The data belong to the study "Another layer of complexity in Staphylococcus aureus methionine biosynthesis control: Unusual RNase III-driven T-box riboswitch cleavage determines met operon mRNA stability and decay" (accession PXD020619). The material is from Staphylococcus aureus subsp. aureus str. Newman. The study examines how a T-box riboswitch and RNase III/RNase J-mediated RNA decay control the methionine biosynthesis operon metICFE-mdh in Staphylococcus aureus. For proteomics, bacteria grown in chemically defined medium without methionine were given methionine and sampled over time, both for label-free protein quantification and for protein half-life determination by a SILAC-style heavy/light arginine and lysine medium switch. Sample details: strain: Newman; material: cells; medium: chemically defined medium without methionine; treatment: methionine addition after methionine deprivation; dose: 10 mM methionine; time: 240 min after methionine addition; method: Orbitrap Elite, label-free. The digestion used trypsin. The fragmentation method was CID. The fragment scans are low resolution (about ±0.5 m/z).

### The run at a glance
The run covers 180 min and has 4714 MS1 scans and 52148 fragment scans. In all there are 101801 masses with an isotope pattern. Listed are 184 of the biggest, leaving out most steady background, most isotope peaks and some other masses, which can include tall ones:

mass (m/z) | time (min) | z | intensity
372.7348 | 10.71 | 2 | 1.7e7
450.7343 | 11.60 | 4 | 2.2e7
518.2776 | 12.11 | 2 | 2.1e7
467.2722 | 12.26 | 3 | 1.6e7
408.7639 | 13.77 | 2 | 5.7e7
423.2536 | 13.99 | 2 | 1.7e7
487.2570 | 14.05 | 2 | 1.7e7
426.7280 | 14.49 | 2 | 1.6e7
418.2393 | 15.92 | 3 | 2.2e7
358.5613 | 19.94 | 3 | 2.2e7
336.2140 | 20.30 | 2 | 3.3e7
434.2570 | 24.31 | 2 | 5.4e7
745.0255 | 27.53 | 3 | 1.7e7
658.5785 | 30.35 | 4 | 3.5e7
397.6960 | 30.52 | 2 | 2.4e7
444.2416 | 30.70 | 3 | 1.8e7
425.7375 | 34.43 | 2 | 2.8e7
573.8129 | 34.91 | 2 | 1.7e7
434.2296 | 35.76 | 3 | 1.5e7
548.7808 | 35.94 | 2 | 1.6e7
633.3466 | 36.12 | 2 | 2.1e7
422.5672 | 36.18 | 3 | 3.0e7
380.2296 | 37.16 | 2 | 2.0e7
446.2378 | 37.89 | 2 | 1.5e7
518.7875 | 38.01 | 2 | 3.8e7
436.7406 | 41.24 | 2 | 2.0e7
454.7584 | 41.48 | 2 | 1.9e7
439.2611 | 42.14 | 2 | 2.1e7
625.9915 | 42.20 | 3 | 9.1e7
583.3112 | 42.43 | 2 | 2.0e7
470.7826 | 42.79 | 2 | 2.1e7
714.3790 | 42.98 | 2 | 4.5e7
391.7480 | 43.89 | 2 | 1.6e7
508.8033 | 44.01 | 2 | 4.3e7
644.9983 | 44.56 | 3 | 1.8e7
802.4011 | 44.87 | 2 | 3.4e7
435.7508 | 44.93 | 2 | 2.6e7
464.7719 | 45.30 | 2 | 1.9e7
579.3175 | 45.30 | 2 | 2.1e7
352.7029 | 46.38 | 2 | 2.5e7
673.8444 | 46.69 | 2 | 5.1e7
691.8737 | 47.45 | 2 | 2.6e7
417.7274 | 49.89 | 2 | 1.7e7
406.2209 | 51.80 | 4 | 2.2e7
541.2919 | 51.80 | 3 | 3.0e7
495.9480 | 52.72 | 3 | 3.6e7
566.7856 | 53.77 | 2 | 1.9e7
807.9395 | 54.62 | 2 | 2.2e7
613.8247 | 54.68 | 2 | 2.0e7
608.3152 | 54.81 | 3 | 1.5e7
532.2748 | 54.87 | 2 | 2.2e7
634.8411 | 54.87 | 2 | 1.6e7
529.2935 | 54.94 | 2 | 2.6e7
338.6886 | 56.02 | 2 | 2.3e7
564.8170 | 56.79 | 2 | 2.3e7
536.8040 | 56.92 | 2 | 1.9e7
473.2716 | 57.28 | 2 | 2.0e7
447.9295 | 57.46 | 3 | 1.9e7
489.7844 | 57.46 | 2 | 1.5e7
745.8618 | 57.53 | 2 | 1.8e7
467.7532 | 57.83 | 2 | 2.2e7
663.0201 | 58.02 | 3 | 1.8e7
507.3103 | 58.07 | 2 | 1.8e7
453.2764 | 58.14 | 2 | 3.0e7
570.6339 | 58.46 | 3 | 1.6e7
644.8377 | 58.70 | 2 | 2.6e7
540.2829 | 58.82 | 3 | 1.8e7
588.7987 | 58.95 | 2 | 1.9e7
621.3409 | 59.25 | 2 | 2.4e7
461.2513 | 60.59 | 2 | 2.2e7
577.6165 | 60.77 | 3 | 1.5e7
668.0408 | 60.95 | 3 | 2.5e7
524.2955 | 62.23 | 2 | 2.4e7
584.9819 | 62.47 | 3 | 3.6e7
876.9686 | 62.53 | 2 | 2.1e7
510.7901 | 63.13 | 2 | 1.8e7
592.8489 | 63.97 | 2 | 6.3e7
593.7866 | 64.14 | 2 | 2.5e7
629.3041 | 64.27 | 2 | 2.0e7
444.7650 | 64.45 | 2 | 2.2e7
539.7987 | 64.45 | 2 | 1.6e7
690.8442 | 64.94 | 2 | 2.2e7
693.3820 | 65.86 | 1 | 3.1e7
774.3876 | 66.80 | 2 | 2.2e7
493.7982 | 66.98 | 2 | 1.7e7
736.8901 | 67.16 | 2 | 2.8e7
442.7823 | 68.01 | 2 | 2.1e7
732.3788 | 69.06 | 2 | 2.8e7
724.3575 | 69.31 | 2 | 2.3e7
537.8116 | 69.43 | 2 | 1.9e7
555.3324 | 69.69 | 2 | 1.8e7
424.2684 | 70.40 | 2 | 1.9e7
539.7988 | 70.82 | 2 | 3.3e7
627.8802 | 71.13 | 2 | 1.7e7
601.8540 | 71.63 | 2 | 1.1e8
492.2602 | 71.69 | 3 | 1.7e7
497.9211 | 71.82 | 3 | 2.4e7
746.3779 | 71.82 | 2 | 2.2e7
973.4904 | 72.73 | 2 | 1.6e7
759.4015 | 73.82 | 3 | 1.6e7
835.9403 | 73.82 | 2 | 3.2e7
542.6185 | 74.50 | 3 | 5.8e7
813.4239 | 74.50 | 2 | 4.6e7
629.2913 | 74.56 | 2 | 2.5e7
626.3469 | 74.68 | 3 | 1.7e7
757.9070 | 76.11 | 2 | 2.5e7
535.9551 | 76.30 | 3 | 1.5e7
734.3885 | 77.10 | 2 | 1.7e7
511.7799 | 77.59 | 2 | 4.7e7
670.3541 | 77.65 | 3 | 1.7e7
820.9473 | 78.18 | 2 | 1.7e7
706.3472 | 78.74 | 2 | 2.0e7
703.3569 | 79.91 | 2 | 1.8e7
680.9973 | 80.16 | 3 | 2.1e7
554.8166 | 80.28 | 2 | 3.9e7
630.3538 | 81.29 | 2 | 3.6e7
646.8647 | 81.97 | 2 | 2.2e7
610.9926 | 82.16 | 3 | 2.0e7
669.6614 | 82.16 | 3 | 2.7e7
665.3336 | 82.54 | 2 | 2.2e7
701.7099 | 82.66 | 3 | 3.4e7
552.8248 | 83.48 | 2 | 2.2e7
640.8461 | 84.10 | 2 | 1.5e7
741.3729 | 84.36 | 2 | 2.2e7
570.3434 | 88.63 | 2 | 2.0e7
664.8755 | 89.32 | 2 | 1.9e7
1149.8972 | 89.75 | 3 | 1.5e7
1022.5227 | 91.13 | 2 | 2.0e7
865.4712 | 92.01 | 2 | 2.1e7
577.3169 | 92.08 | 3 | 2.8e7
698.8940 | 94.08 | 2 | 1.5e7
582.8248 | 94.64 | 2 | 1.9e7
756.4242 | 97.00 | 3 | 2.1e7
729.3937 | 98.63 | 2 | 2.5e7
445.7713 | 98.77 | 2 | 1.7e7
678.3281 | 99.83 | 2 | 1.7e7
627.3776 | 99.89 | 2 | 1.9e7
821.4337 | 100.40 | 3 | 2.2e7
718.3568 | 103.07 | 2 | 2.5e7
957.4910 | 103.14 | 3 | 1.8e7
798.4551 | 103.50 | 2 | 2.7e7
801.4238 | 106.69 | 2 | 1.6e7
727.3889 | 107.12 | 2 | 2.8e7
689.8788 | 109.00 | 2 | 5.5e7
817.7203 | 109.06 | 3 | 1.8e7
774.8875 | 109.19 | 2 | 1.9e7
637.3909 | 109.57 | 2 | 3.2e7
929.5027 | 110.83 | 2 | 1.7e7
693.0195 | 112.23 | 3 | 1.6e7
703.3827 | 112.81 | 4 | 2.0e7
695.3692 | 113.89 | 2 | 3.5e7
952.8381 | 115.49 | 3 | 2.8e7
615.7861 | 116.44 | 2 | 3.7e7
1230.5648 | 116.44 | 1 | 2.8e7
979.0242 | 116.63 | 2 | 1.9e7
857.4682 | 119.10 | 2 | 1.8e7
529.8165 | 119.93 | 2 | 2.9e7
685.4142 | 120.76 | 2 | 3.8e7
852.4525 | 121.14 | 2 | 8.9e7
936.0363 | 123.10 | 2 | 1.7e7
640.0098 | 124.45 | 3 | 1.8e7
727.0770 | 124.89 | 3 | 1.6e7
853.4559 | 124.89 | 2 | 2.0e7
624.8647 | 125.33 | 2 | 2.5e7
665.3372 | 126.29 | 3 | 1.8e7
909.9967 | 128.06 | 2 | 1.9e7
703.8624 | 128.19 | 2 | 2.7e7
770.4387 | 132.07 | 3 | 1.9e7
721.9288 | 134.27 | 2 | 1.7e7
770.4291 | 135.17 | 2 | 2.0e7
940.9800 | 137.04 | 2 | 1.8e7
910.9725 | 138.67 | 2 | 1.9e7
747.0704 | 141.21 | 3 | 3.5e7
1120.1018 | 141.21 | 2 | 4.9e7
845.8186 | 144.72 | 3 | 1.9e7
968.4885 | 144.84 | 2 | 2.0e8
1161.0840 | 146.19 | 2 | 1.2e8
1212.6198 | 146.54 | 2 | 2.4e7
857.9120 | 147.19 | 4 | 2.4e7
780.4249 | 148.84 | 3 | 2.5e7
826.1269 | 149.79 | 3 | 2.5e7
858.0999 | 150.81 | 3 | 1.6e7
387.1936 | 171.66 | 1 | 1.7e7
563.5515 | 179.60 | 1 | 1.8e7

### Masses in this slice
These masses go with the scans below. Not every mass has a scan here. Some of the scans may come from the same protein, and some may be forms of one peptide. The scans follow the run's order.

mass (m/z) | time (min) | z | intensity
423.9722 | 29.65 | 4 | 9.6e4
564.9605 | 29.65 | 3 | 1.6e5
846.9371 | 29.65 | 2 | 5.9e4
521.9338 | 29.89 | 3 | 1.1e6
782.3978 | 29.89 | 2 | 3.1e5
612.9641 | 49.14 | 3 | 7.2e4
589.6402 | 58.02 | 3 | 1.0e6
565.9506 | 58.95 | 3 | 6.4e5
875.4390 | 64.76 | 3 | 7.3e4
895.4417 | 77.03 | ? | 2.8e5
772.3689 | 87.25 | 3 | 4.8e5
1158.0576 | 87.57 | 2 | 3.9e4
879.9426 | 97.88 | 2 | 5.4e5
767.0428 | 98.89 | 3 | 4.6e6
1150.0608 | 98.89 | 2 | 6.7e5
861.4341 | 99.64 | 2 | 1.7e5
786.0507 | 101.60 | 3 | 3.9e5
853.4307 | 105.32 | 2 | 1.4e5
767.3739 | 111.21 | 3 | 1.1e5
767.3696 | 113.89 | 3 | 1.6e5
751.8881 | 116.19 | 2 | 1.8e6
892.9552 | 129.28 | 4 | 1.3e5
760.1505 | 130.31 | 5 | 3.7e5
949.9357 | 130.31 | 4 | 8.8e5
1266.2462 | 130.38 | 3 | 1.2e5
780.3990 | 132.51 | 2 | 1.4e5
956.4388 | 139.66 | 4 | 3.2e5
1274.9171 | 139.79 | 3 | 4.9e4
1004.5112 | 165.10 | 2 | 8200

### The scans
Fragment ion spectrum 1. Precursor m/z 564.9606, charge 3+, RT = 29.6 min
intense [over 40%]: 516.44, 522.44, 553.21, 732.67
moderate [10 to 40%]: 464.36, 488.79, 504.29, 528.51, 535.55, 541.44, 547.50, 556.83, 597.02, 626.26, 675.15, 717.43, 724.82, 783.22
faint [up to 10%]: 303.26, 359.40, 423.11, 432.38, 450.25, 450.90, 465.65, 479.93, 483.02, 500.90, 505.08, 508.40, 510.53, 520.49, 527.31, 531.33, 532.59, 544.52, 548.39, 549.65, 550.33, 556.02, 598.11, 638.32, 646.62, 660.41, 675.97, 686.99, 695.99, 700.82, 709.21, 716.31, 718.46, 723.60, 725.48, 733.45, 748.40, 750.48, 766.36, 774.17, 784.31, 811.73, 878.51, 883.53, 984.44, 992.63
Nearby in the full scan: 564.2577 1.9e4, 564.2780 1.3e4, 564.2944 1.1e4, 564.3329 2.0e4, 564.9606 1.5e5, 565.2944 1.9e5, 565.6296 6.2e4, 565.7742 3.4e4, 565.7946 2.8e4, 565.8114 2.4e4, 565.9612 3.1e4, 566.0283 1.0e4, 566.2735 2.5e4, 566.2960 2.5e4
Interpretation: AGTN[+0.9840]GVHGAPLGEVERK [0.90]
Peak assignments: 516.44 -> b16^3+ | 522.44 -> y15^3+ | 732.67 -> y14^2+ | 675.15 -> y13^2+ | 597.02 -> y11^2+ | 488.79 -> b11^2+ or y14^3+ | 541.44 -> y16^3+ | 528.51 -> y10^2+ | 464.36 -> y8^2+ | 783.22 -> y15^2+ | 717.43 -> y6 | 531.33 -> y4 | 303.26 -> y2 | 766.36 -> b9 | 695.99 -> b15^2+ | 638.32 -> b7 | 718.46 -> y6 isotope | 660.41 -> y5

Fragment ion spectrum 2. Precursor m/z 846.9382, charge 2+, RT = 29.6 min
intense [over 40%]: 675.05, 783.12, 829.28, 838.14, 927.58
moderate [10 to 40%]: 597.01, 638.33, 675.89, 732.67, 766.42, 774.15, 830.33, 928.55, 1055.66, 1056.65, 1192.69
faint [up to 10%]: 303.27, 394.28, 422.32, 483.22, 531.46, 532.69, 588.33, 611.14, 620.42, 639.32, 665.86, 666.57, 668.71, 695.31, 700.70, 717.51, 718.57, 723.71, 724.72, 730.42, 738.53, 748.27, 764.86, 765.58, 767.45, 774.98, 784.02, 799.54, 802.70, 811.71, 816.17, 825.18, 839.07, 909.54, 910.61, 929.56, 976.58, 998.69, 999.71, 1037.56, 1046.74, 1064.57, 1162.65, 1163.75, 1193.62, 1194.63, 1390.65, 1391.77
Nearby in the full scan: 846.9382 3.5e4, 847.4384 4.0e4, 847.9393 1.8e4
The same neutral mass as scan 1, at another charge and at about the same time. The peaks in common include that scan's b9, y2, y4, y6, y11^2+, y13^2+, y14^2+ and y15^2+.
Interpretation: AGTN[+0.9840]GVHGAPLGEVERK [0.95]
Peak assignments: 675.05 -> y13^2+ | 838.14 -> p-H2O^2+ | 927.58 -> y8 | 783.12 -> y15^2+ | 1055.66 -> y10 | 774.15 -> b16^2+ or y15-H2O^2+ | 928.55 -> y8 isotope | 766.42 -> b9 | 732.67 -> y14^2+ | 1056.65 -> y10 isotope | 1192.69 -> y11 | 597.01 -> y11^2+ | 638.33 -> b7 | 1193.62 -> y11 isotope | 998.69 -> y9 | 717.51 -> y6 | 767.45 -> b9 isotope | 1162.65 -> b13 | 620.42 -> b7-H2O | 695.31 -> b8 | 999.71 -> y9 isotope | 639.32 -> b7 isotope | 483.22 -> b6-H2O | 909.54 -> y8-H2O | 303.27 -> y2 | 1163.75 -> b13 isotope | 531.46 -> y4 | 1390.65 -> b15 | 718.57 -> y6 isotope | 976.58 -> b11 | 1037.56 -> y10-H2O

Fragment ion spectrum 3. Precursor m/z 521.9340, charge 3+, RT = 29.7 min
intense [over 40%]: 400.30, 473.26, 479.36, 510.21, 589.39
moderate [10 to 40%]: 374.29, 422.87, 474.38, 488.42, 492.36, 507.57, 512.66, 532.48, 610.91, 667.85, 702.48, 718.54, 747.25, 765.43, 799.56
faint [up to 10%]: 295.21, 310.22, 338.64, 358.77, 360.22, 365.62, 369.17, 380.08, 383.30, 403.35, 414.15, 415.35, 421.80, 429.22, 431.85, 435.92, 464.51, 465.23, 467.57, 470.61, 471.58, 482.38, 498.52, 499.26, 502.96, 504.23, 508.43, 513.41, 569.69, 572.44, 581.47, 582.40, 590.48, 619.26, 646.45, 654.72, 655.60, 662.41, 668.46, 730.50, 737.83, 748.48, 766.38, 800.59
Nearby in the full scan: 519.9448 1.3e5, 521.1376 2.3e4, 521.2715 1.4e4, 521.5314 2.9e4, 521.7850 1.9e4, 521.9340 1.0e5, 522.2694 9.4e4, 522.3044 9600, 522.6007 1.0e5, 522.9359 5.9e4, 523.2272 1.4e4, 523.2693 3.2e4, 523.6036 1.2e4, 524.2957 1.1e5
Against scan 1, the neutral mass is about 129.08 Da lighter. Moved by the same mass, divided by the ion's charge: that scan's y8^2+ to 400.30 (y7^2+ here), y13^2+ to 610.91 (y12^2+ here), y14^2+ to 667.85 (y13^2+ here), y15^2+ to 718.54 (y14^2+ here).
Interpretation: AGTNGVHGAPLGEVER [0.99]
Peak assignments: 400.30 -> y7^2+ | 589.39 -> y5 | 479.36 -> y14^3+ or b11-H2O^2+ | 747.25 -> y15^2+ | 799.56 -> y7 | 374.29 -> b9-H2O^2+ | 718.54 -> y14^2+ | 765.43 -> b9 | 488.42 -> b11^2+ | 532.48 -> y4 | 422.87 -> b10-H2O^2+ | 667.85 -> y13^2+ | 610.91 -> y12^2+ | 702.48 -> y6 | 403.35 -> y3 | 800.59 -> y7 isotope | 431.85 -> b10^2+ | 435.92 -> y8^2+ | 590.48 -> y5 isotope | 766.38 -> b9 isotope

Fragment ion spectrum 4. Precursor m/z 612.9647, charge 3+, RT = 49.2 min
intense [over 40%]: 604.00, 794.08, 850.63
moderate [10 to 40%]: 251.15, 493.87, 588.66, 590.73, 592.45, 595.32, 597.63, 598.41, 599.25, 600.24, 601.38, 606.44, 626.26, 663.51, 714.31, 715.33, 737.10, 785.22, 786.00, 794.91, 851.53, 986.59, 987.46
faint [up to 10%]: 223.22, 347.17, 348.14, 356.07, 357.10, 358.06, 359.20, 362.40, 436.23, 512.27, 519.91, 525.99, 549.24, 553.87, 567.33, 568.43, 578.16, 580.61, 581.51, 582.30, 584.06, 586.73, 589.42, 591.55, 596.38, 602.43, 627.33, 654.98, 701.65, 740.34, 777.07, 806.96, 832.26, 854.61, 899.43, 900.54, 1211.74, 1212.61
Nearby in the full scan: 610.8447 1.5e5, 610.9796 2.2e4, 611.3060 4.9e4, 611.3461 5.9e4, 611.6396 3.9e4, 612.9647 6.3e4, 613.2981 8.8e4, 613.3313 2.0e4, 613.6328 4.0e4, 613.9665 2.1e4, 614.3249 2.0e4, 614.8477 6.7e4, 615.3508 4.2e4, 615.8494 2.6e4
Interpretation: HLNFNPQSK[+57.0215]DYFNR [0.85]
Peak assignments: 794.08 -> y12^2+ | 850.63 -> y13^2+ | 626.26 -> b5 | 714.31 -> y5 | 986.59 -> y7 | 606.44 -> y9^2+ | 251.15 -> b2 | 599.25 -> y4 | 737.10 -> y11^2+ | 663.51 -> y10^2+ | 987.46 -> y7 isotope | 715.33 -> y5 isotope | 493.87 -> y7^2+ | 600.24 -> y4 isotope | 627.33 -> b5 isotope | 582.30 -> y4-NH3 | 899.43 -> y6 | 223.22 -> a2 | 347.17 -> b3-H2O | 512.27 -> b4 | 362.40 -> b6^2+ | 436.23 -> y3

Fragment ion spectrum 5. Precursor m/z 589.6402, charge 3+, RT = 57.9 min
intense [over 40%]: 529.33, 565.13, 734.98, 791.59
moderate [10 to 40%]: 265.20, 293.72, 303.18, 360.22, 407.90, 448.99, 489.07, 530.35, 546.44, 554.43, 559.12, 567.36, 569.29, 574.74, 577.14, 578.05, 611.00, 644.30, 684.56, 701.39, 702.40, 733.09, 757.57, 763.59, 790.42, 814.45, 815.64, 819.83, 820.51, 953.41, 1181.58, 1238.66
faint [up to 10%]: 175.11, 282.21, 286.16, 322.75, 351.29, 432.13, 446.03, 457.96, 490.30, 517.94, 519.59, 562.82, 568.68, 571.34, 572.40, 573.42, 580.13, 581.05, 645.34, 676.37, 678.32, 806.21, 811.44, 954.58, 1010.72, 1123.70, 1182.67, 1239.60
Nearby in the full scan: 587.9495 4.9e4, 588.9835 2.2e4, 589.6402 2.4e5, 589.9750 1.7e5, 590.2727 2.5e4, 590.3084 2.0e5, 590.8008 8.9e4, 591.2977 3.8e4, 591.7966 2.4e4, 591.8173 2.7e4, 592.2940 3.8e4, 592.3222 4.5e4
Interpretation: [+57.0215]-KLTFENYGLDPEKR [0.55]; K[+57.0215]LTFENYGLDPEKR [0.20]
The site of the modification is ambiguous.
Peak assignments (first sequence): 734.98 -> y12^2+ | 529.33 -> y4 | 791.59 -> y13^2+ | 265.20 -> y4^2+ | 814.45 -> y7 | 303.18 -> y2 | 790.42 -> b6 | 953.41 -> b7 | 1238.66 -> b10 | 644.30 -> y5 | 546.44 -> y9^2+ | 733.09 -> b12^2+ | 407.90 -> y7^2+ | 815.64 -> y7 isotope | 530.35 -> y4 isotope | 757.57 -> y6 | 611.00 -> y10^2+ or b10-H2O^2+ | 684.56 -> y11^2+ | 1123.70 -> b9 | 1239.60 -> b10 isotope | 645.34 -> y5 isotope | 322.75 -> y5^2+ | 282.21 -> b2-NH3 | 676.37 -> b5 | 432.13 -> y3 | 954.58 -> b7 isotope | 175.11 -> y1 | 286.16 -> y2-NH3

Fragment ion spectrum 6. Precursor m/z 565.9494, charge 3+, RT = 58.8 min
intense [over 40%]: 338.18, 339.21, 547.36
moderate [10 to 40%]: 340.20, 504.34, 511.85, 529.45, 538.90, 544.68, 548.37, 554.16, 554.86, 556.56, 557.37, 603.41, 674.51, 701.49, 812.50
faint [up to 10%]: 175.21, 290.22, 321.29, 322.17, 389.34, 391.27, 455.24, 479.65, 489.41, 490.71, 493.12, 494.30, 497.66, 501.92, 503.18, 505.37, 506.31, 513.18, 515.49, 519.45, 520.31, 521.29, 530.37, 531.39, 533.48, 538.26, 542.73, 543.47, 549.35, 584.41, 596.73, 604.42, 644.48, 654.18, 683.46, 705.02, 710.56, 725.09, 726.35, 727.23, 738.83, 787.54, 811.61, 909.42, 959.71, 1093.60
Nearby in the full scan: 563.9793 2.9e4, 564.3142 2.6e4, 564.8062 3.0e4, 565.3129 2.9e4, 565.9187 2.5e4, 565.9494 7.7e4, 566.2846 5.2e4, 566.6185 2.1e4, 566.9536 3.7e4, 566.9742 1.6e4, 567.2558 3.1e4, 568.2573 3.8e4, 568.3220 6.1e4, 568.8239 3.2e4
Interpretation: M[+15.9949]FNEKDQLAVDTLR [0.99]
Peak assignments: 338.18 -> y6^2+ | 547.36 -> b9^2+ | 603.41 -> y5 | 674.51 -> y6 | 504.34 -> y4 | 511.85 -> b8^2+ | 701.49 -> y12^2+ | 503.18 -> b8-H2O^2+ or b8-NH3^2+ | 538.26 -> b4 | 909.42 -> b7 | 787.54 -> y7 | 389.34 -> y3 | 505.37 -> y4 isotope | 455.24 -> b7^2+ | 175.21 -> y1 | 705.02 -> b12^2+ | 644.48 -> y11^2+ | 1093.60 -> b9 | 520.31 -> b4-H2O | 604.42 -> y5 isotope

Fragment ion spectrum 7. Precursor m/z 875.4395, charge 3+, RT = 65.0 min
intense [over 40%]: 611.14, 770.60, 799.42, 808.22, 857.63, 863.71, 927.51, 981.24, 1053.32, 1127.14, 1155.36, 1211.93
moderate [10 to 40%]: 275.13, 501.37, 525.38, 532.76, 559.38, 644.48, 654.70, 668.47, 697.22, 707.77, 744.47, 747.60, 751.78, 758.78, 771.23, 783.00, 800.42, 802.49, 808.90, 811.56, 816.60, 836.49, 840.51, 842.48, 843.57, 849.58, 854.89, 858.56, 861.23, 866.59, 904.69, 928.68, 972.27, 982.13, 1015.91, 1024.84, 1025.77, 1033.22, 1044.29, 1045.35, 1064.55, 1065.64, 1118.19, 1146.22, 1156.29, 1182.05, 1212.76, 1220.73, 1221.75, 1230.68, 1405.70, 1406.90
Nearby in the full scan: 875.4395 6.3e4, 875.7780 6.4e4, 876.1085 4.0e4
Interpretation: not identified

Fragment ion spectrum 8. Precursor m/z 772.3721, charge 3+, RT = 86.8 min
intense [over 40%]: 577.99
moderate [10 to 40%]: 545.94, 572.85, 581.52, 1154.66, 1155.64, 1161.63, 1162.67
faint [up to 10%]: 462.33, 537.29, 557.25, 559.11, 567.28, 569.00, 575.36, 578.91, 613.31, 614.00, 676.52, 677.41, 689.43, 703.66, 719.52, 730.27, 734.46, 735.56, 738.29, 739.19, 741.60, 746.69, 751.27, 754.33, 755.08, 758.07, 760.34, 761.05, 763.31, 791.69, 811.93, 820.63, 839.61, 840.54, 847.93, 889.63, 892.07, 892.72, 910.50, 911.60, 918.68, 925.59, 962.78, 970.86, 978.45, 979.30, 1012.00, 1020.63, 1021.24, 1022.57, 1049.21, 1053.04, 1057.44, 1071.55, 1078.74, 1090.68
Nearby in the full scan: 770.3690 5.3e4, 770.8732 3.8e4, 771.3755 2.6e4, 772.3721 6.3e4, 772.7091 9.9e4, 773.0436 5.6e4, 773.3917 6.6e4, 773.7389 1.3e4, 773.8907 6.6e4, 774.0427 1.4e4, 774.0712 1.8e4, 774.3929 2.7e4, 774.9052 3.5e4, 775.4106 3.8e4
Interpretation: ANSGHPGLPMGAAPM[+15.9949]AYTLWTR [0.99]
Peak assignments: 577.99 -> y9^2+ | 1161.63 -> b13 | 1154.66 -> y9 | 581.52 -> b13^2+ | 1155.64 -> y9 isotope | 1162.67 -> b13 isotope | 545.94 -> b12^2+ | 910.50 -> y7 | 676.52 -> y5 | 734.46 -> b8 | 1090.68 -> b12 | 462.33 -> y3 | 575.36 -> y4 | 735.56 -> b8 isotope | 911.60 -> y7 isotope

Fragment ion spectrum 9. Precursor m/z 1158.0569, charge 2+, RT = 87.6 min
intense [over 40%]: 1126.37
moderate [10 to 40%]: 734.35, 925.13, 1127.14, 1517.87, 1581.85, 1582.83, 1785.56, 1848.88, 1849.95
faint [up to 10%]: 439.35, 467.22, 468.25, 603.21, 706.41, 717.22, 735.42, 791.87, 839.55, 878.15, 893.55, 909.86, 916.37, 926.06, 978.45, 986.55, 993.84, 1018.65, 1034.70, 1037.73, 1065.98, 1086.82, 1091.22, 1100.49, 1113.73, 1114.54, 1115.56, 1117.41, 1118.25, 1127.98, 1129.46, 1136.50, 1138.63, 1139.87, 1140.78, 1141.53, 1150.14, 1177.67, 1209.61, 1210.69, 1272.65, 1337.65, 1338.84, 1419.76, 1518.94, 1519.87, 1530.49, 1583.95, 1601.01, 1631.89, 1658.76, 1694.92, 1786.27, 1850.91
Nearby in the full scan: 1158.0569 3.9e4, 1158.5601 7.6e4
Interpretation: ANSGHPGLPM[+15.9949]GAAPMAYTLWTR [0.90]
Peak assignments: 1581.85 -> y14 | 925.13 -> y17^2+ | 734.35 -> b8 | 1582.83 -> y14 isotope | 1848.88 -> y17 | 1138.63 -> y9 | 467.22 -> b5 | 717.22 -> b8-NH3 | 735.42 -> b8 isotope | 893.55 -> y7-NH3 | 1337.65 -> y12 | 1177.67 -> b13 | 1209.61 -> y10 | 706.41 -> a8 | 603.21 -> b7-H2O | 839.55 -> y6 | 439.35 -> a5 | 1210.69 -> y10 isotope | 1694.92 -> y15 | 468.25 -> b5 isotope | 978.45 -> b10 | 1338.84 -> y12 isotope

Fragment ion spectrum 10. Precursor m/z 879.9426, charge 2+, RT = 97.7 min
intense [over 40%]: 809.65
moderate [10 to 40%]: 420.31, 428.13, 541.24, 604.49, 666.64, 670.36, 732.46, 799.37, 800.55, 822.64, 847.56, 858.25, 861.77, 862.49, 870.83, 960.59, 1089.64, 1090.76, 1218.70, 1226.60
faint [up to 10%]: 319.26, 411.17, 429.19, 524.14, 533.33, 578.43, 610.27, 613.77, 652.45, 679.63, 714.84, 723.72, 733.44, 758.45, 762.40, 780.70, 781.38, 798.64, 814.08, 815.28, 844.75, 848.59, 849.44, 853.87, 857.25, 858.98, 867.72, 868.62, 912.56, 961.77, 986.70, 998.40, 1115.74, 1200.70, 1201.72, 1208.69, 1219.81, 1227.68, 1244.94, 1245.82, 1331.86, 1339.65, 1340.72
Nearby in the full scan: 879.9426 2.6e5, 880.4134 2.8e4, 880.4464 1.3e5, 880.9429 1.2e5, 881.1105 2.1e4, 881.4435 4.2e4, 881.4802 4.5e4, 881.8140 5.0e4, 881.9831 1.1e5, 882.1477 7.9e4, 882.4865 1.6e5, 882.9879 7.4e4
Interpretation: [+26.0157]-DGNDLEEIDKAITTAK [0.85]
Peak assignments: 809.65 -> y15^2+ | 428.13 -> b4 | 732.46 -> y7 | 1089.64 -> y10 | 847.56 -> y8 | 1218.70 -> y11 | 666.64 -> y12^2+ | 799.37 -> b7 | 604.49 -> y6 | 1226.60 -> b11 | 870.83 -> p-H2O^2+ | 670.36 -> b6 | 960.59 -> y9 | 420.31 -> y4 | 541.24 -> b5 | 800.55 -> b7 isotope | 1090.76 -> y10 isotope | 1339.65 -> b12 | 1219.81 -> y11 isotope | 848.59 -> y8 isotope | 533.33 -> y5 | 1227.68 -> b11 isotope | 1200.70 -> y11-H2O | 1340.72 -> b12 isotope | 733.44 -> y7 isotope | 411.17 -> b4-NH3 | 961.77 -> y9 isotope | 781.38 -> b7-H2O | 1331.86 -> y12 | 319.26 -> y3 | 1208.69 -> b11-H2O | 429.19 -> b4 isotope | 912.56 -> b8 | 524.14 -> b5-NH3

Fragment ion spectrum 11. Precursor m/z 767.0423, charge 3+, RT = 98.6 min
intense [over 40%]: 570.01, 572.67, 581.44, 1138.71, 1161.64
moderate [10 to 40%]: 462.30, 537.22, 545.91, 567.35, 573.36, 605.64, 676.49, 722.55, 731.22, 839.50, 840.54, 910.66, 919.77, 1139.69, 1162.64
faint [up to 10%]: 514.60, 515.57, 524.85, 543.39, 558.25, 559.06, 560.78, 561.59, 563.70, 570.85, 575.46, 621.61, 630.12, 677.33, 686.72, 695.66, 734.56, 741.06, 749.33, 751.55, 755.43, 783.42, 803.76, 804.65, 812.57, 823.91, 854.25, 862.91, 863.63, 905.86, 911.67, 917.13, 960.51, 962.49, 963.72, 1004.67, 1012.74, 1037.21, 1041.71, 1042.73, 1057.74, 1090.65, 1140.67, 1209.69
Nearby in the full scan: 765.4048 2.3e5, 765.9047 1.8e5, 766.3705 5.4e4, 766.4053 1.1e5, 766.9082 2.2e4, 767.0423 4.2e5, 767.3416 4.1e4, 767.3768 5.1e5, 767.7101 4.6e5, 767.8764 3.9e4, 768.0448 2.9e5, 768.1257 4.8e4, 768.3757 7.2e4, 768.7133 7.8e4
Against scan 8, the neutral mass is about 15.99 Da lighter. Shared peaks include that scan's b12, b12^2+, b13, b13^2+, y3, y4, y5 and y7. Shifted by that mass, divided by the ion's charge: that scan's y9 to 1138.71, y9^2+ to 570.01.
Interpretation: ANSGHPGLPMGAAPMAYTLWTR [0.99]
Peak assignments: 570.01 -> y9^2+ | 1138.71 -> y9 | 581.44 -> b13^2+ | 1161.64 -> b13 | 910.66 -> y7 | 1139.69 -> y9 isotope | 731.22 -> b16^2+ | 839.50 -> y6 | 919.77 -> b19^2+ | 1162.64 -> b13 isotope | 545.91 -> b12^2+ | 676.49 -> y5 | 462.30 -> y3 | 605.64 -> y10^2+ | 840.54 -> y6 isotope | 695.66 -> b15^2+ | 812.57 -> b17^2+ | 911.67 -> y7 isotope | 1041.71 -> y8 | 575.46 -> y4 | 1012.74 -> b20^2+ | 1090.65 -> b12 | 962.49 -> b10 | 677.33 -> y5 isotope | 734.56 -> b8 | 1057.74 -> y20^2+ | 1042.73 -> y8 isotope | 917.13 -> y17^2+ | 1209.69 -> y10

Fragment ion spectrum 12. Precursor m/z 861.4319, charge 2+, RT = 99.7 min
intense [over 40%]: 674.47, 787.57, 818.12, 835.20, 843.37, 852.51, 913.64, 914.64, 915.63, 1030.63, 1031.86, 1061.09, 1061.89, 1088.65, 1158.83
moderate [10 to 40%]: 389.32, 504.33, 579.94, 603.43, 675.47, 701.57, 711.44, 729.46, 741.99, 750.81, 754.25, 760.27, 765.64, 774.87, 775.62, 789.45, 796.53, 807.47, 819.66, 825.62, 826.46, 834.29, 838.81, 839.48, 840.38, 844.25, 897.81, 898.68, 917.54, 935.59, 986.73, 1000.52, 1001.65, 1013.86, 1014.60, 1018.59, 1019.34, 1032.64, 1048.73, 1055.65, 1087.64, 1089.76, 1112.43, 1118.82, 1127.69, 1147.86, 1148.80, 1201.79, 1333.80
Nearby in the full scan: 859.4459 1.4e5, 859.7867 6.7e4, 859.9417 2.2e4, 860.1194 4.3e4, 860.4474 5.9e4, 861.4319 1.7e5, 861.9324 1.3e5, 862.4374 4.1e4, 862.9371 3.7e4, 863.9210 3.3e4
Relative to scan 6, this peptide measures about 26.02 Da heavier. Shared peaks include scan 6's y3, y4, y5, y6, y7 and y12^2+. Moved by the same mass: scan 6's b7 to 935.59.
Interpretation: [+42.0106]-MFNEKDQLAVDTLR [0.99]
Peak assignments: 1030.63 -> y9 | 674.47 -> y6 | 915.63 -> y8 | 1158.83 -> y10 | 852.51 -> p-H2O^2+ | 787.57 -> y7 | 603.43 -> y5 | 389.32 -> y3 | 807.47 -> b6 | 504.33 -> y4 | 701.57 -> y12^2+ | 1333.80 -> b11 | 789.45 -> b6-H2O | 675.47 -> y6 isotope | 917.54 -> b7-H2O | 579.94 -> y10^2+ | 935.59 -> b7

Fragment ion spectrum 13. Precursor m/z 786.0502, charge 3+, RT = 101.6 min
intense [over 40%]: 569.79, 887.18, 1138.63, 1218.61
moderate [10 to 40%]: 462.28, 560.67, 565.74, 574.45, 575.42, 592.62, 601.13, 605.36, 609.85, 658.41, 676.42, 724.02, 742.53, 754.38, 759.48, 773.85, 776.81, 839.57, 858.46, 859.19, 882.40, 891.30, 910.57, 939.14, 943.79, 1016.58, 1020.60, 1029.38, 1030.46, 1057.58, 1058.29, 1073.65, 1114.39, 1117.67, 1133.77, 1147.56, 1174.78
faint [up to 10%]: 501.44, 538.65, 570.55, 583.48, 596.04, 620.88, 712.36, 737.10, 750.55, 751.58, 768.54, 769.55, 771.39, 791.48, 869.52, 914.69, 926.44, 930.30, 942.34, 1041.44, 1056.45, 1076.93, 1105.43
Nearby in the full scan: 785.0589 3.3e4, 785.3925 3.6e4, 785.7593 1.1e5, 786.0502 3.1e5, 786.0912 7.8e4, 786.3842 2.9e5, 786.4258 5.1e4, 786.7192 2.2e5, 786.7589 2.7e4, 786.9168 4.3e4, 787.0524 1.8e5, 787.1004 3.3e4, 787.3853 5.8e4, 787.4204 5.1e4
Relative to scan 11, this peptide measures about 57.02 Da heavier. The peaks in common include scan 11's y4, y5, y6, y7, y9, y9^2+, y10^2+ and y20^2+. Moved by the same mass, divided by the ion's charge: that scan's b8 to 791.48, b12 to 1147.56, b12^2+ to 574.45, b13 to 1218.61, b13^2+ to 609.85.
Interpretation: [+57.0215]-ANSGHPGLPMGAAPMAYTLWTR [0.80]
Peak assignments: 1138.63 -> y9 | 569.79 -> y9^2+ | 1218.61 -> b13 | 609.85 -> b13^2+ | 839.57 -> y6 | 910.57 -> y7 | 574.45 -> b12^2+ | 759.48 -> b16^2+ | 1057.58 -> y20^2+ | 939.14 -> b19-H2O^2+ | 676.42 -> y5 | 724.02 -> b15^2+ | 658.41 -> b14^2+ or y5-H2O | 462.28 -> y3 | 575.42 -> y4 | 1147.56 -> b12 | 605.36 -> y10^2+ | 750.55 -> b16-H2O^2+ | 791.48 -> b8

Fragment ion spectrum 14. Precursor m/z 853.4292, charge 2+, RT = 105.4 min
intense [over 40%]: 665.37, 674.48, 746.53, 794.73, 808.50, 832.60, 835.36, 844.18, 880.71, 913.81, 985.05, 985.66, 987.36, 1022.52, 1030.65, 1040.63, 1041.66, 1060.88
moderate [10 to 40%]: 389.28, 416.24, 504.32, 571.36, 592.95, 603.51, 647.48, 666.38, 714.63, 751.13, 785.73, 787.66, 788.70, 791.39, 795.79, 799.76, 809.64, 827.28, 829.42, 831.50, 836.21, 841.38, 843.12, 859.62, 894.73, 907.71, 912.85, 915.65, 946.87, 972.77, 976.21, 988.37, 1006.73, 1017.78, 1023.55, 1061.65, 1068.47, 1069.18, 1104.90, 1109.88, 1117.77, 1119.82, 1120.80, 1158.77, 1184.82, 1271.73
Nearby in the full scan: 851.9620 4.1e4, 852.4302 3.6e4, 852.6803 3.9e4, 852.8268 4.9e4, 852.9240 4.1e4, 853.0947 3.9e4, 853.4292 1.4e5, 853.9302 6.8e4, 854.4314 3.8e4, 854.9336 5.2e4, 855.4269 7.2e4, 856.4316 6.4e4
Interpretation: [+26.0157]-MFNEKDQLAVDTLR [0.50]
Peak assignments: 1030.65 -> y9 | 674.48 -> y6 | 915.65 -> y8 | 791.39 -> b6 | 787.66 -> y7 | 1158.77 -> y10 | 504.32 -> y4 | 603.51 -> y5 | 389.28 -> y3

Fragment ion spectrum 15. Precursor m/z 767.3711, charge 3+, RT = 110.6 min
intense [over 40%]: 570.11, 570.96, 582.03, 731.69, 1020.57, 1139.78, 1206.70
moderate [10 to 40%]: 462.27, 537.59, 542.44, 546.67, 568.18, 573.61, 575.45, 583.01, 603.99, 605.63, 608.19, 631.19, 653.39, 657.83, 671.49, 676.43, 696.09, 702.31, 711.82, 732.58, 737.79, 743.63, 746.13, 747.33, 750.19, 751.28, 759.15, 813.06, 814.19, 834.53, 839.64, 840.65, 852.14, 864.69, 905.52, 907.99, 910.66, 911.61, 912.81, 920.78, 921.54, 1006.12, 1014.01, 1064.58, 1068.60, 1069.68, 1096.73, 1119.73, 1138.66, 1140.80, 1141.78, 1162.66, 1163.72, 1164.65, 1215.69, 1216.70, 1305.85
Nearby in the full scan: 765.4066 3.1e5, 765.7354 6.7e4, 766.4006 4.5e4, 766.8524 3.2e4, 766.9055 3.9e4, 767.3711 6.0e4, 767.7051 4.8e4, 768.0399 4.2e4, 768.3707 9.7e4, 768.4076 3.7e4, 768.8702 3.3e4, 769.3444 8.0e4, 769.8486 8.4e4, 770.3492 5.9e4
Compared with scan 11, this peptide measures about 0.99 Da heavier. The peaks in common include scan 11's y3, y4, y5, y6, y7, y9, y9^2+ and y10^2+.
Interpretation: AN[+0.9840]SGHPGLPMGAAPMAYTLWTR [0.80]
Peak assignments: 570.11 -> y9^2+ | 582.03 -> b13^2+ | 1020.57 -> b11 | 731.69 -> b16^2+ | 1138.66 -> y9 | 1162.66 -> b13 | 546.67 -> b12^2+ | 839.64 -> y6 | 696.09 -> b15^2+ | 462.27 -> y3 | 605.63 -> y10^2+ | 1014.01 -> y19^2+ | 910.66 -> y7 | 813.06 -> b17^2+ | 676.43 -> y5 | 575.45 -> y4

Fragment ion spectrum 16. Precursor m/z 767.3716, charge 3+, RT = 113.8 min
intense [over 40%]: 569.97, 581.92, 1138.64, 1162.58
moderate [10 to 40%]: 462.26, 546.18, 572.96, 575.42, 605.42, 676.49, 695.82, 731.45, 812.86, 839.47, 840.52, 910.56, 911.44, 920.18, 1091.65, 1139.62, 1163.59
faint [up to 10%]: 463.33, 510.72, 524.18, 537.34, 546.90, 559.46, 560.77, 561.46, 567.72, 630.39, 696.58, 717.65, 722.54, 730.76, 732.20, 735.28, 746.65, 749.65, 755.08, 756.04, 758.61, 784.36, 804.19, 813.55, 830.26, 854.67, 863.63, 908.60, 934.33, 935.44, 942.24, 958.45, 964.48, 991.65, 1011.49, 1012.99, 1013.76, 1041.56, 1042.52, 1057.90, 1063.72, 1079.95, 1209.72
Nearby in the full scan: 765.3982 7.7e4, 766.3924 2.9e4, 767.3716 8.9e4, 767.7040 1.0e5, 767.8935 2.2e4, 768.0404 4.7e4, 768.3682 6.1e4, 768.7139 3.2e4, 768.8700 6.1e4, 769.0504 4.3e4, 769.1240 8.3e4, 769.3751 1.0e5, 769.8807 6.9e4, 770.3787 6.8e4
Compared with scan 11, this peptide measures about 0.99 Da heavier. Shared peaks include scan 11's y4, y5, y6, y7, y8, y9, y9^2+ and y10.
Interpretation: AN[+0.9840]SGHPGLPMGAAPMAYTLWTR [0.75]
Peak assignments: 569.97 -> y9^2+ | 1138.64 -> y9 | 581.92 -> b13^2+ | 1162.58 -> b13 | 1139.62 -> y9 isotope | 910.56 -> y7 | 839.47 -> y6 | 546.18 -> b12^2+ | 572.96 -> b13-H2O^2+ | 1163.59 -> b13 isotope | 731.45 -> b16^2+ | 462.26 -> y3 | 920.18 -> b19^2+ | 1091.65 -> b12 | 911.44 -> y7 isotope | 695.82 -> b15^2+ | 840.52 -> y6 isotope | 575.42 -> y4 | 676.49 -> y5 | 812.86 -> b17^2+ | 735.28 -> b8 or y13^2+ | 1041.56 -> y8 | 863.63 -> b18^2+ | 510.72 -> b11^2+ | 1063.72 -> b21^2+ | 630.39 -> b14^2+ | 1012.99 -> b20^2+ | 1209.72 -> y10 | 1042.52 -> y8 isotope | 463.33 -> y3 isotope

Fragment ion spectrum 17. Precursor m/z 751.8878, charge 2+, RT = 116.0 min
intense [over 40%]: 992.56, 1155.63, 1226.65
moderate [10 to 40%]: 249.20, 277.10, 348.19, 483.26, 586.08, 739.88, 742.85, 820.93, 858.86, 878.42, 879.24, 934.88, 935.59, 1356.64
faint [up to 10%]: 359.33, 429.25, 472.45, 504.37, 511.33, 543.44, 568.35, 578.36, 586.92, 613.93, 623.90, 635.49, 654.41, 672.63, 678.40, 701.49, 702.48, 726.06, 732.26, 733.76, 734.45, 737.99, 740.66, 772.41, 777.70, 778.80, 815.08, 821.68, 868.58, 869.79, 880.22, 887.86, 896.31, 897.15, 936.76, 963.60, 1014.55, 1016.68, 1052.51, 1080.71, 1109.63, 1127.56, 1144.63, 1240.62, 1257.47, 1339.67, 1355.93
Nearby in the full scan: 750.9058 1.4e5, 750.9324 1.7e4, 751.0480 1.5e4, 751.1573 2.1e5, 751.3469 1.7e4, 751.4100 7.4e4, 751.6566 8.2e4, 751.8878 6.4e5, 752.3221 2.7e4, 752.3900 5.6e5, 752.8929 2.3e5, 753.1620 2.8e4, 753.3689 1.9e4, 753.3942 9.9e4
Interpretation: FEAYGWNYLLVK [0.99]
Peak assignments: 992.56 -> y8 | 1226.65 -> y10 | 1155.63 -> y9 | 935.59 -> y7 | 277.10 -> b2 | 348.19 -> b3 | 249.20 -> a2 | 742.85 -> p-H2O^2+ | 1356.64 -> b11 | 483.26 -> a4 | 1257.47 -> b10 | 511.33 -> b4 | 359.33 -> y3 | 613.93 -> y10^2+ | 1144.63 -> b9 | 472.45 -> y4 | 635.49 -> y5 | 1240.62 -> b10-NH3 | 1127.56 -> b9-NH3 | 568.35 -> b5 | 578.36 -> y9^2+ | 1339.67 -> b11-NH3 | 936.76 -> y7 isotope | 678.40 -> y11^2+ | 1014.55 -> b8-NH3

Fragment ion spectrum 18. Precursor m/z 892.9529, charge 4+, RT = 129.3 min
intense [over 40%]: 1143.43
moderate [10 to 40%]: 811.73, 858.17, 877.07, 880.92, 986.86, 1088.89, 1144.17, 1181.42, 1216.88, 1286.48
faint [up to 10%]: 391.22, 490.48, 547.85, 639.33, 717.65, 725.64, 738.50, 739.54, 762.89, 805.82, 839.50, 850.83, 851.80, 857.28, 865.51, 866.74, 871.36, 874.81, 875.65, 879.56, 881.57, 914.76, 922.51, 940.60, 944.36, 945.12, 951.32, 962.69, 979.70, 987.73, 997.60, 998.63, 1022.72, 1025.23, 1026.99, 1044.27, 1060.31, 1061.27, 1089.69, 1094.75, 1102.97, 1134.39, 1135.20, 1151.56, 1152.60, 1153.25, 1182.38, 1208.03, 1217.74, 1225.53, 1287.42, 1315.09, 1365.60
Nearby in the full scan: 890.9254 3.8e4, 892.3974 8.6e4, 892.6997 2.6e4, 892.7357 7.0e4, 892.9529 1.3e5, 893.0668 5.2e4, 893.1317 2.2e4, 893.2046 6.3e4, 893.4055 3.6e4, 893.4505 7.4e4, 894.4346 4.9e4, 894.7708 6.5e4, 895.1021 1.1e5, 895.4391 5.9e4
Interpretation: HTDGVEVTTGPLGQGFAMSVGLALAEDHLAGKFNK with an M+1 precursor [0.50]; HTDGVEVTTGPLGQGFAMSVGLALAEDHLAGKFN[+0.9840]K [0.20]; HTDGVEVTTGPLGQ[+0.9840]GFAMSVGLALAEDHLAGKFNK [0.10]
Peak assignments (first sequence): 858.17 -> y25^3+ | 1088.89 -> y21^2+ | 1181.42 -> y23^2+ | 877.07 -> y26^3+ or y17-NH3^2+ | 986.86 -> y19^2+ | 1286.48 -> y25^2+ | 1060.31 -> y20^2+ | 1152.60 -> y22^2+ | 997.60 -> b10 | 738.50 -> b7 | 391.22 -> y3-NH3 | 839.50 -> b8 | 940.60 -> b9 | 922.51 -> b9-H2O | 639.33 -> b6 | 998.63 -> b10 isotope | 739.54 -> b7 isotope

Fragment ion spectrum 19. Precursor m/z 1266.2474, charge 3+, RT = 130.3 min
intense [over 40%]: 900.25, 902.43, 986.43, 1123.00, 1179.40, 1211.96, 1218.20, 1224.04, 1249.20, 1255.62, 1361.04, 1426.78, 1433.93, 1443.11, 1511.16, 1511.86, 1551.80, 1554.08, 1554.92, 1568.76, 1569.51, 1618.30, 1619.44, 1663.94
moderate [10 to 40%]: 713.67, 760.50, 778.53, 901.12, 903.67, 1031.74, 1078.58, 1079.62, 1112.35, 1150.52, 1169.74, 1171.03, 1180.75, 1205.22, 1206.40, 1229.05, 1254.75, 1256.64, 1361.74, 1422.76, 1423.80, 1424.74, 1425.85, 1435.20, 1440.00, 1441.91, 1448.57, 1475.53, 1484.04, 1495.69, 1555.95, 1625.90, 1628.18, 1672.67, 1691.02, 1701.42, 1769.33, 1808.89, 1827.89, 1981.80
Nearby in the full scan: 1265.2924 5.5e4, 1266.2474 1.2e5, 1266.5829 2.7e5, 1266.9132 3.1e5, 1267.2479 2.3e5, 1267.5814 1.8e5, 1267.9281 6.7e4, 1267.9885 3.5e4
Interpretation: EGYNVVDHYTYVLASDGDLMEGISHEAASFAGHNK [0.90]
Peak assignments: 1554.92 -> y15 | 986.43 -> y19^2+ | 1255.62 -> y12 | 1511.16 -> y28^2+ | 1361.04 -> y26^2+ | 1123.00 -> y22^2+ | 1179.40 -> y23^2+ | 902.43 -> y9 | 900.25 -> y17^2+ | 1256.64 -> y12 isotope | 1484.04 -> b27^2+ | 760.50 -> y7 | 1425.85 -> y14 | 1555.95 -> y15 isotope | 1448.57 -> b26^2+ | 1422.76 -> b12-H2O | 1112.35 -> y31^3+ | 1229.05 -> y24^2+ | 1808.89 -> b16-H2O | 1031.74 -> y10 | 713.67 -> y14^2+

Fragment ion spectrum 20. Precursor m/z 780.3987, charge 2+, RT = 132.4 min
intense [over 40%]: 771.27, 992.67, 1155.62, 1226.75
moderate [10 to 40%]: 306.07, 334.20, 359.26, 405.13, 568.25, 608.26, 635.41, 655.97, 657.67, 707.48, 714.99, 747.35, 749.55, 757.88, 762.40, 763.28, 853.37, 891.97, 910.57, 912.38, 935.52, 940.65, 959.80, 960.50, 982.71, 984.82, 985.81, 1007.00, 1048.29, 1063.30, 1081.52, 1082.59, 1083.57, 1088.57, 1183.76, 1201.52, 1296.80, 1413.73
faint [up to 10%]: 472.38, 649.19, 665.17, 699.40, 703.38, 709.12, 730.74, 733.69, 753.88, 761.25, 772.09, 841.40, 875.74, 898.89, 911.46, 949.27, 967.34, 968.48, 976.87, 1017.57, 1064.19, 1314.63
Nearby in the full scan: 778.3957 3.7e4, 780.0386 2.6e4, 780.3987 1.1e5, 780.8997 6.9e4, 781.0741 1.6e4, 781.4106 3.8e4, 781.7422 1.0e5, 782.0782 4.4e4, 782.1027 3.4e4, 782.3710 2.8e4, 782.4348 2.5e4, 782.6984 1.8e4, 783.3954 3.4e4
Compared with scan 17, this peptide measures about 57.02 Da heavier. Shared peaks include that scan's y3, y4, y5, y7, y8, y9 and y10. Shifted by that mass: scan 17's b2 to 334.20, b3 to 405.13, b4 to 568.25, b9 to 1201.52, b10 to 1314.63.
Interpretation: [+57.0215]-FEAYGWNYLLVK [0.50]; FE[+57.0215]AYGWNYLLVK [0.15]
The site of the modification is ambiguous.
Peak assignments (first sequence): 992.67 -> y8 | 1226.75 -> y10 | 1155.62 -> y9 | 771.27 -> p-H2O^2+ | 405.13 -> b3 | 749.55 -> y6 | 935.52 -> y7 | 1413.73 -> b11 | 306.07 -> a2 | 334.20 -> b2 | 1088.57 -> b8 | 568.25 -> b4 | 635.41 -> y5 | 1296.80 -> b10-H2O | 1201.52 -> b9 | 359.26 -> y3 | 1314.63 -> b10 | 472.38 -> y4

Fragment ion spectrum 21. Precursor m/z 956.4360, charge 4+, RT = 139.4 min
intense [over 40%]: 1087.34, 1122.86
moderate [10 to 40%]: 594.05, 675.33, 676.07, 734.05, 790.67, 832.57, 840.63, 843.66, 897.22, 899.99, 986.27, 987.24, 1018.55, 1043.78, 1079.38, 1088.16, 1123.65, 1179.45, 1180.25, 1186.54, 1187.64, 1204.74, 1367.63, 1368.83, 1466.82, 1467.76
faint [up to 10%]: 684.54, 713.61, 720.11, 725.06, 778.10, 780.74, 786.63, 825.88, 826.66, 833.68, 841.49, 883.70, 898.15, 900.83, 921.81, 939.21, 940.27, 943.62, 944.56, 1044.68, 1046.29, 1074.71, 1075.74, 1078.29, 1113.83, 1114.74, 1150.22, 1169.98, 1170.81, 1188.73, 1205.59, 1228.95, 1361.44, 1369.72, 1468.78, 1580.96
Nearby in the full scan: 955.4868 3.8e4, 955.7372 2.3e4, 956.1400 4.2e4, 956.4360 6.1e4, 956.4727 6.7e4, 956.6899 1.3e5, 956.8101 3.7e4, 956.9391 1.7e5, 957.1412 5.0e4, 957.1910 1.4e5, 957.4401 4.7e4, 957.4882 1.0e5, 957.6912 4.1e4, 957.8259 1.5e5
Interpretation: [+26.0157]-EGYNVVDHYTYVLASDGDLMEGISHEAASFAGHNK [0.25]
Peak assignments: 1087.34 -> y21^2+ | 1122.86 -> y22^2+ | 1043.78 -> y20^2+ | 1179.45 -> y23^2+ | 986.27 -> y19^2+ | 734.05 -> b12^2+ | 1367.63 -> b11 | 1466.82 -> b12 | 790.67 -> b13^2+ | 843.66 -> y16^2+ | 1186.54 -> b10-H2O | 1467.76 -> b12 isotope | 899.99 -> y17^2+ | 1204.74 -> b10 | 684.54 -> b11^2+ | 1113.83 -> y22-H2O^2+ | 786.63 -> y23^3+ or b7-NH3 | 1078.29 -> y21-H2O^2+ | 1228.95 -> y24^2+ | 713.61 -> y14^2+ | 778.10 -> y15^2+ | 1205.59 -> b10 isotope | 1150.22 -> y32^3+

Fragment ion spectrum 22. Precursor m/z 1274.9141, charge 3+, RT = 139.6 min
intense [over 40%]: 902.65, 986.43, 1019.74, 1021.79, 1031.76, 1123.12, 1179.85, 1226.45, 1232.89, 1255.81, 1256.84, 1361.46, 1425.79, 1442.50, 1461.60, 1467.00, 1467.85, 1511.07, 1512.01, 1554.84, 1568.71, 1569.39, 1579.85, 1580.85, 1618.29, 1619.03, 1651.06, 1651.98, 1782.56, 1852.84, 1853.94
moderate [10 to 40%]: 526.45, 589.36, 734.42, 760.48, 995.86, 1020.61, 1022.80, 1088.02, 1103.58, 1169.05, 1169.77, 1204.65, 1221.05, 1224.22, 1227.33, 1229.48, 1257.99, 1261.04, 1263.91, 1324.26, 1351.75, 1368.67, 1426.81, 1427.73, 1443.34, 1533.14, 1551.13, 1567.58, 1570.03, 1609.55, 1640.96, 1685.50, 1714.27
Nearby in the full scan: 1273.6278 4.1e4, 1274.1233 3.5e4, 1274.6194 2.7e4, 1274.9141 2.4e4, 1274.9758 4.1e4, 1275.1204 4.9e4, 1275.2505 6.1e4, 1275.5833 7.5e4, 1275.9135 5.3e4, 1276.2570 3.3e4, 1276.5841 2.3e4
Relative to scan 19, this peptide measures about 26.00 Da heavier. The peaks in common include that scan's y7, y9, y10, y12, y14, y15, y19^2+ and y28^2+. Moved by the same mass, divided by the ion's charge: scan 19's b26^2+ to 1461.60.
Interpretation: [+26.0157]-EGYNVVDHYTYVLASDGDLMEGISHEAASFAGHNK [0.75]
Peak assignments: 986.43 -> y19^2+ | 1442.50 -> y27^2+ | 1255.81 -> y12 | 1852.84 -> b16 | 1511.07 -> y28^2+ | 1256.84 -> y12 isotope | 1467.00 -> b12 | 1554.84 -> y15 | 1461.60 -> b26^2+ | 1853.94 -> b16 isotope | 1579.85 -> b13 | 1651.98 -> b14 isotope | 1031.76 -> y10 | 1651.06 -> b14 | 1425.79 -> y14 | 902.65 -> y9 | 1103.58 -> b9 | 526.45 -> y5 | 589.36 -> b5 | 1204.65 -> b10 | 1368.67 -> y13 | 1426.81 -> y14 isotope | 760.48 -> y7

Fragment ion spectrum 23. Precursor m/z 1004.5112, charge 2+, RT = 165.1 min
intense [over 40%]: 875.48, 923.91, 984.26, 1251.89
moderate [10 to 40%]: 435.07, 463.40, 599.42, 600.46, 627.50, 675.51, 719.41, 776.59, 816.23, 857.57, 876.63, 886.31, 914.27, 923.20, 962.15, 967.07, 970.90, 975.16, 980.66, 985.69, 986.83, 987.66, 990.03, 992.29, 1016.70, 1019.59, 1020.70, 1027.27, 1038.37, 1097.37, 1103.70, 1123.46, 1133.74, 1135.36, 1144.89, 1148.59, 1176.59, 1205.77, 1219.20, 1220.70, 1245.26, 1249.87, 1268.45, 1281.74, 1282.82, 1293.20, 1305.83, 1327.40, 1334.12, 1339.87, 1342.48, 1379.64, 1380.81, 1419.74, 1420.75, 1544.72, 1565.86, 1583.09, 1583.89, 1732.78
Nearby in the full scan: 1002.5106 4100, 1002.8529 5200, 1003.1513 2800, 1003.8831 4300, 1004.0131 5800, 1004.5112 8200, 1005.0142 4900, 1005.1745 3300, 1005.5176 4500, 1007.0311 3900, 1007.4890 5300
Interpretation: LVVLYDSN[+0.9840]DISLDGELNK [0.70]
Peak assignments: 875.48 -> y8 | 876.63 -> y8 isotope | 1220.70 -> b11 | 1133.74 -> b10 | 857.57 -> y8-H2O | 1565.86 -> y14-H2O | 1103.70 -> y10 | 675.51 -> y6 or a6 | 1305.83 -> y12

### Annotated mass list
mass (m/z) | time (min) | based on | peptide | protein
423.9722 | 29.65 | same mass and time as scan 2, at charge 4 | AGTN[+0.9840]GVHGAPLGEVERK | tkt
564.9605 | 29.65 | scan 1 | AGTN[+0.9840]GVHGAPLGEVERK | tkt
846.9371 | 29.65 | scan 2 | AGTN[+0.9840]GVHGAPLGEVERK | tkt
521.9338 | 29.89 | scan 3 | AGTNGVHGAPLGEVER | tkt
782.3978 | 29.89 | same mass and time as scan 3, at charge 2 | AGTNGVHGAPLGEVER | tkt
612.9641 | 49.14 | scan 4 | HLNFNPQSK[+57.0215]DYFNR | tkt
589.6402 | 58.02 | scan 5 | [+57.0215]-KLTFENYGLDPEKR (uncertain) | tkt, if the peptide is right
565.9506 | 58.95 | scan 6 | M[+15.9949]FNEKDQLAVDTLR | tkt
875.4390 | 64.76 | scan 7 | unknown | -
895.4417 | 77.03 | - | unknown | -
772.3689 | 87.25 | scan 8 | ANSGHPGLPMGAAPM[+15.9949]AYTLWTR | tkt
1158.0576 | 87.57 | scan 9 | ANSGHPGLPM[+15.9949]GAAPMAYTLWTR | tkt
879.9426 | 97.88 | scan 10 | [+26.0157]-DGNDLEEIDKAITTAK | tkt
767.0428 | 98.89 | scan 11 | ANSGHPGLPMGAAPMAYTLWTR | tkt
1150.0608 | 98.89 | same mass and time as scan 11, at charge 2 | ANSGHPGLPMGAAPMAYTLWTR | tkt
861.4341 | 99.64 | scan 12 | [+42.0106]-MFNEKDQLAVDTLR | tkt
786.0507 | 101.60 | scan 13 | [+57.0215]-ANSGHPGLPMGAAPMAYTLWTR (uncertain) | tkt, if the peptide is right
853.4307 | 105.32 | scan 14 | [+26.0157]-MFNEKDQLAVDTLR (only a guess) | tkt, if the peptide is right
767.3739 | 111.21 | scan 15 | AN[+0.9840]SGHPGLPMGAAPMAYTLWTR (uncertain) | tkt, if the peptide is right
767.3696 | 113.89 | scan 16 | AN[+0.9840]SGHPGLPMGAAPMAYTLWTR (uncertain) | tkt, if the peptide is right
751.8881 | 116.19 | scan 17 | FEAYGWNYLLVK | tkt
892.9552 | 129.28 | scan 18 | HTDGVEVTTGPLGQGFAMSVGLALAEDHLAGKFNK with an M+1 precursor (only a guess) | tkt, if the peptide is right
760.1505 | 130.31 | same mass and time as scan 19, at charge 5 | EGYNVVDHYTYVLASDGDLMEGISHEAASFAGHNK | tkt
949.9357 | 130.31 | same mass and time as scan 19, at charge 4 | EGYNVVDHYTYVLASDGDLMEGISHEAASFAGHNK | tkt
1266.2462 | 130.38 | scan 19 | EGYNVVDHYTYVLASDGDLMEGISHEAASFAGHNK | tkt
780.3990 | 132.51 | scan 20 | [+57.0215]-FEAYGWNYLLVK (uncertain) | tkt, if the peptide is right
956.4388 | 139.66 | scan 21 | [+26.0157]-EGYNVVDHYTYVLASDGDLMEGISHEAASFAGHNK (only a guess) | tkt, if the peptide is right
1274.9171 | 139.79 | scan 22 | [+26.0157]-EGYNVVDHYTYVLASDGDLMEGISHEAASFAGHNK (uncertain) | tkt, if the peptide is right
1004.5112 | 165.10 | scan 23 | LVVLYDSN[+0.9840]DISLDGELNK (uncertain) | tkt, if the peptide is right

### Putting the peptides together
- Scans 1, 2, 3, 4, 6, 8, 9, 10, 11, 12, 17 and 19: 8 peptides of Transketolase (tkt, P66962). These scans cover residues 1-14, 24-59, 141-175, 206-233 and 255-271 of its 662 residues. Scans 5, 13, 14, 15, 16, 18, 20, 21, 22 and 23 may belong here too.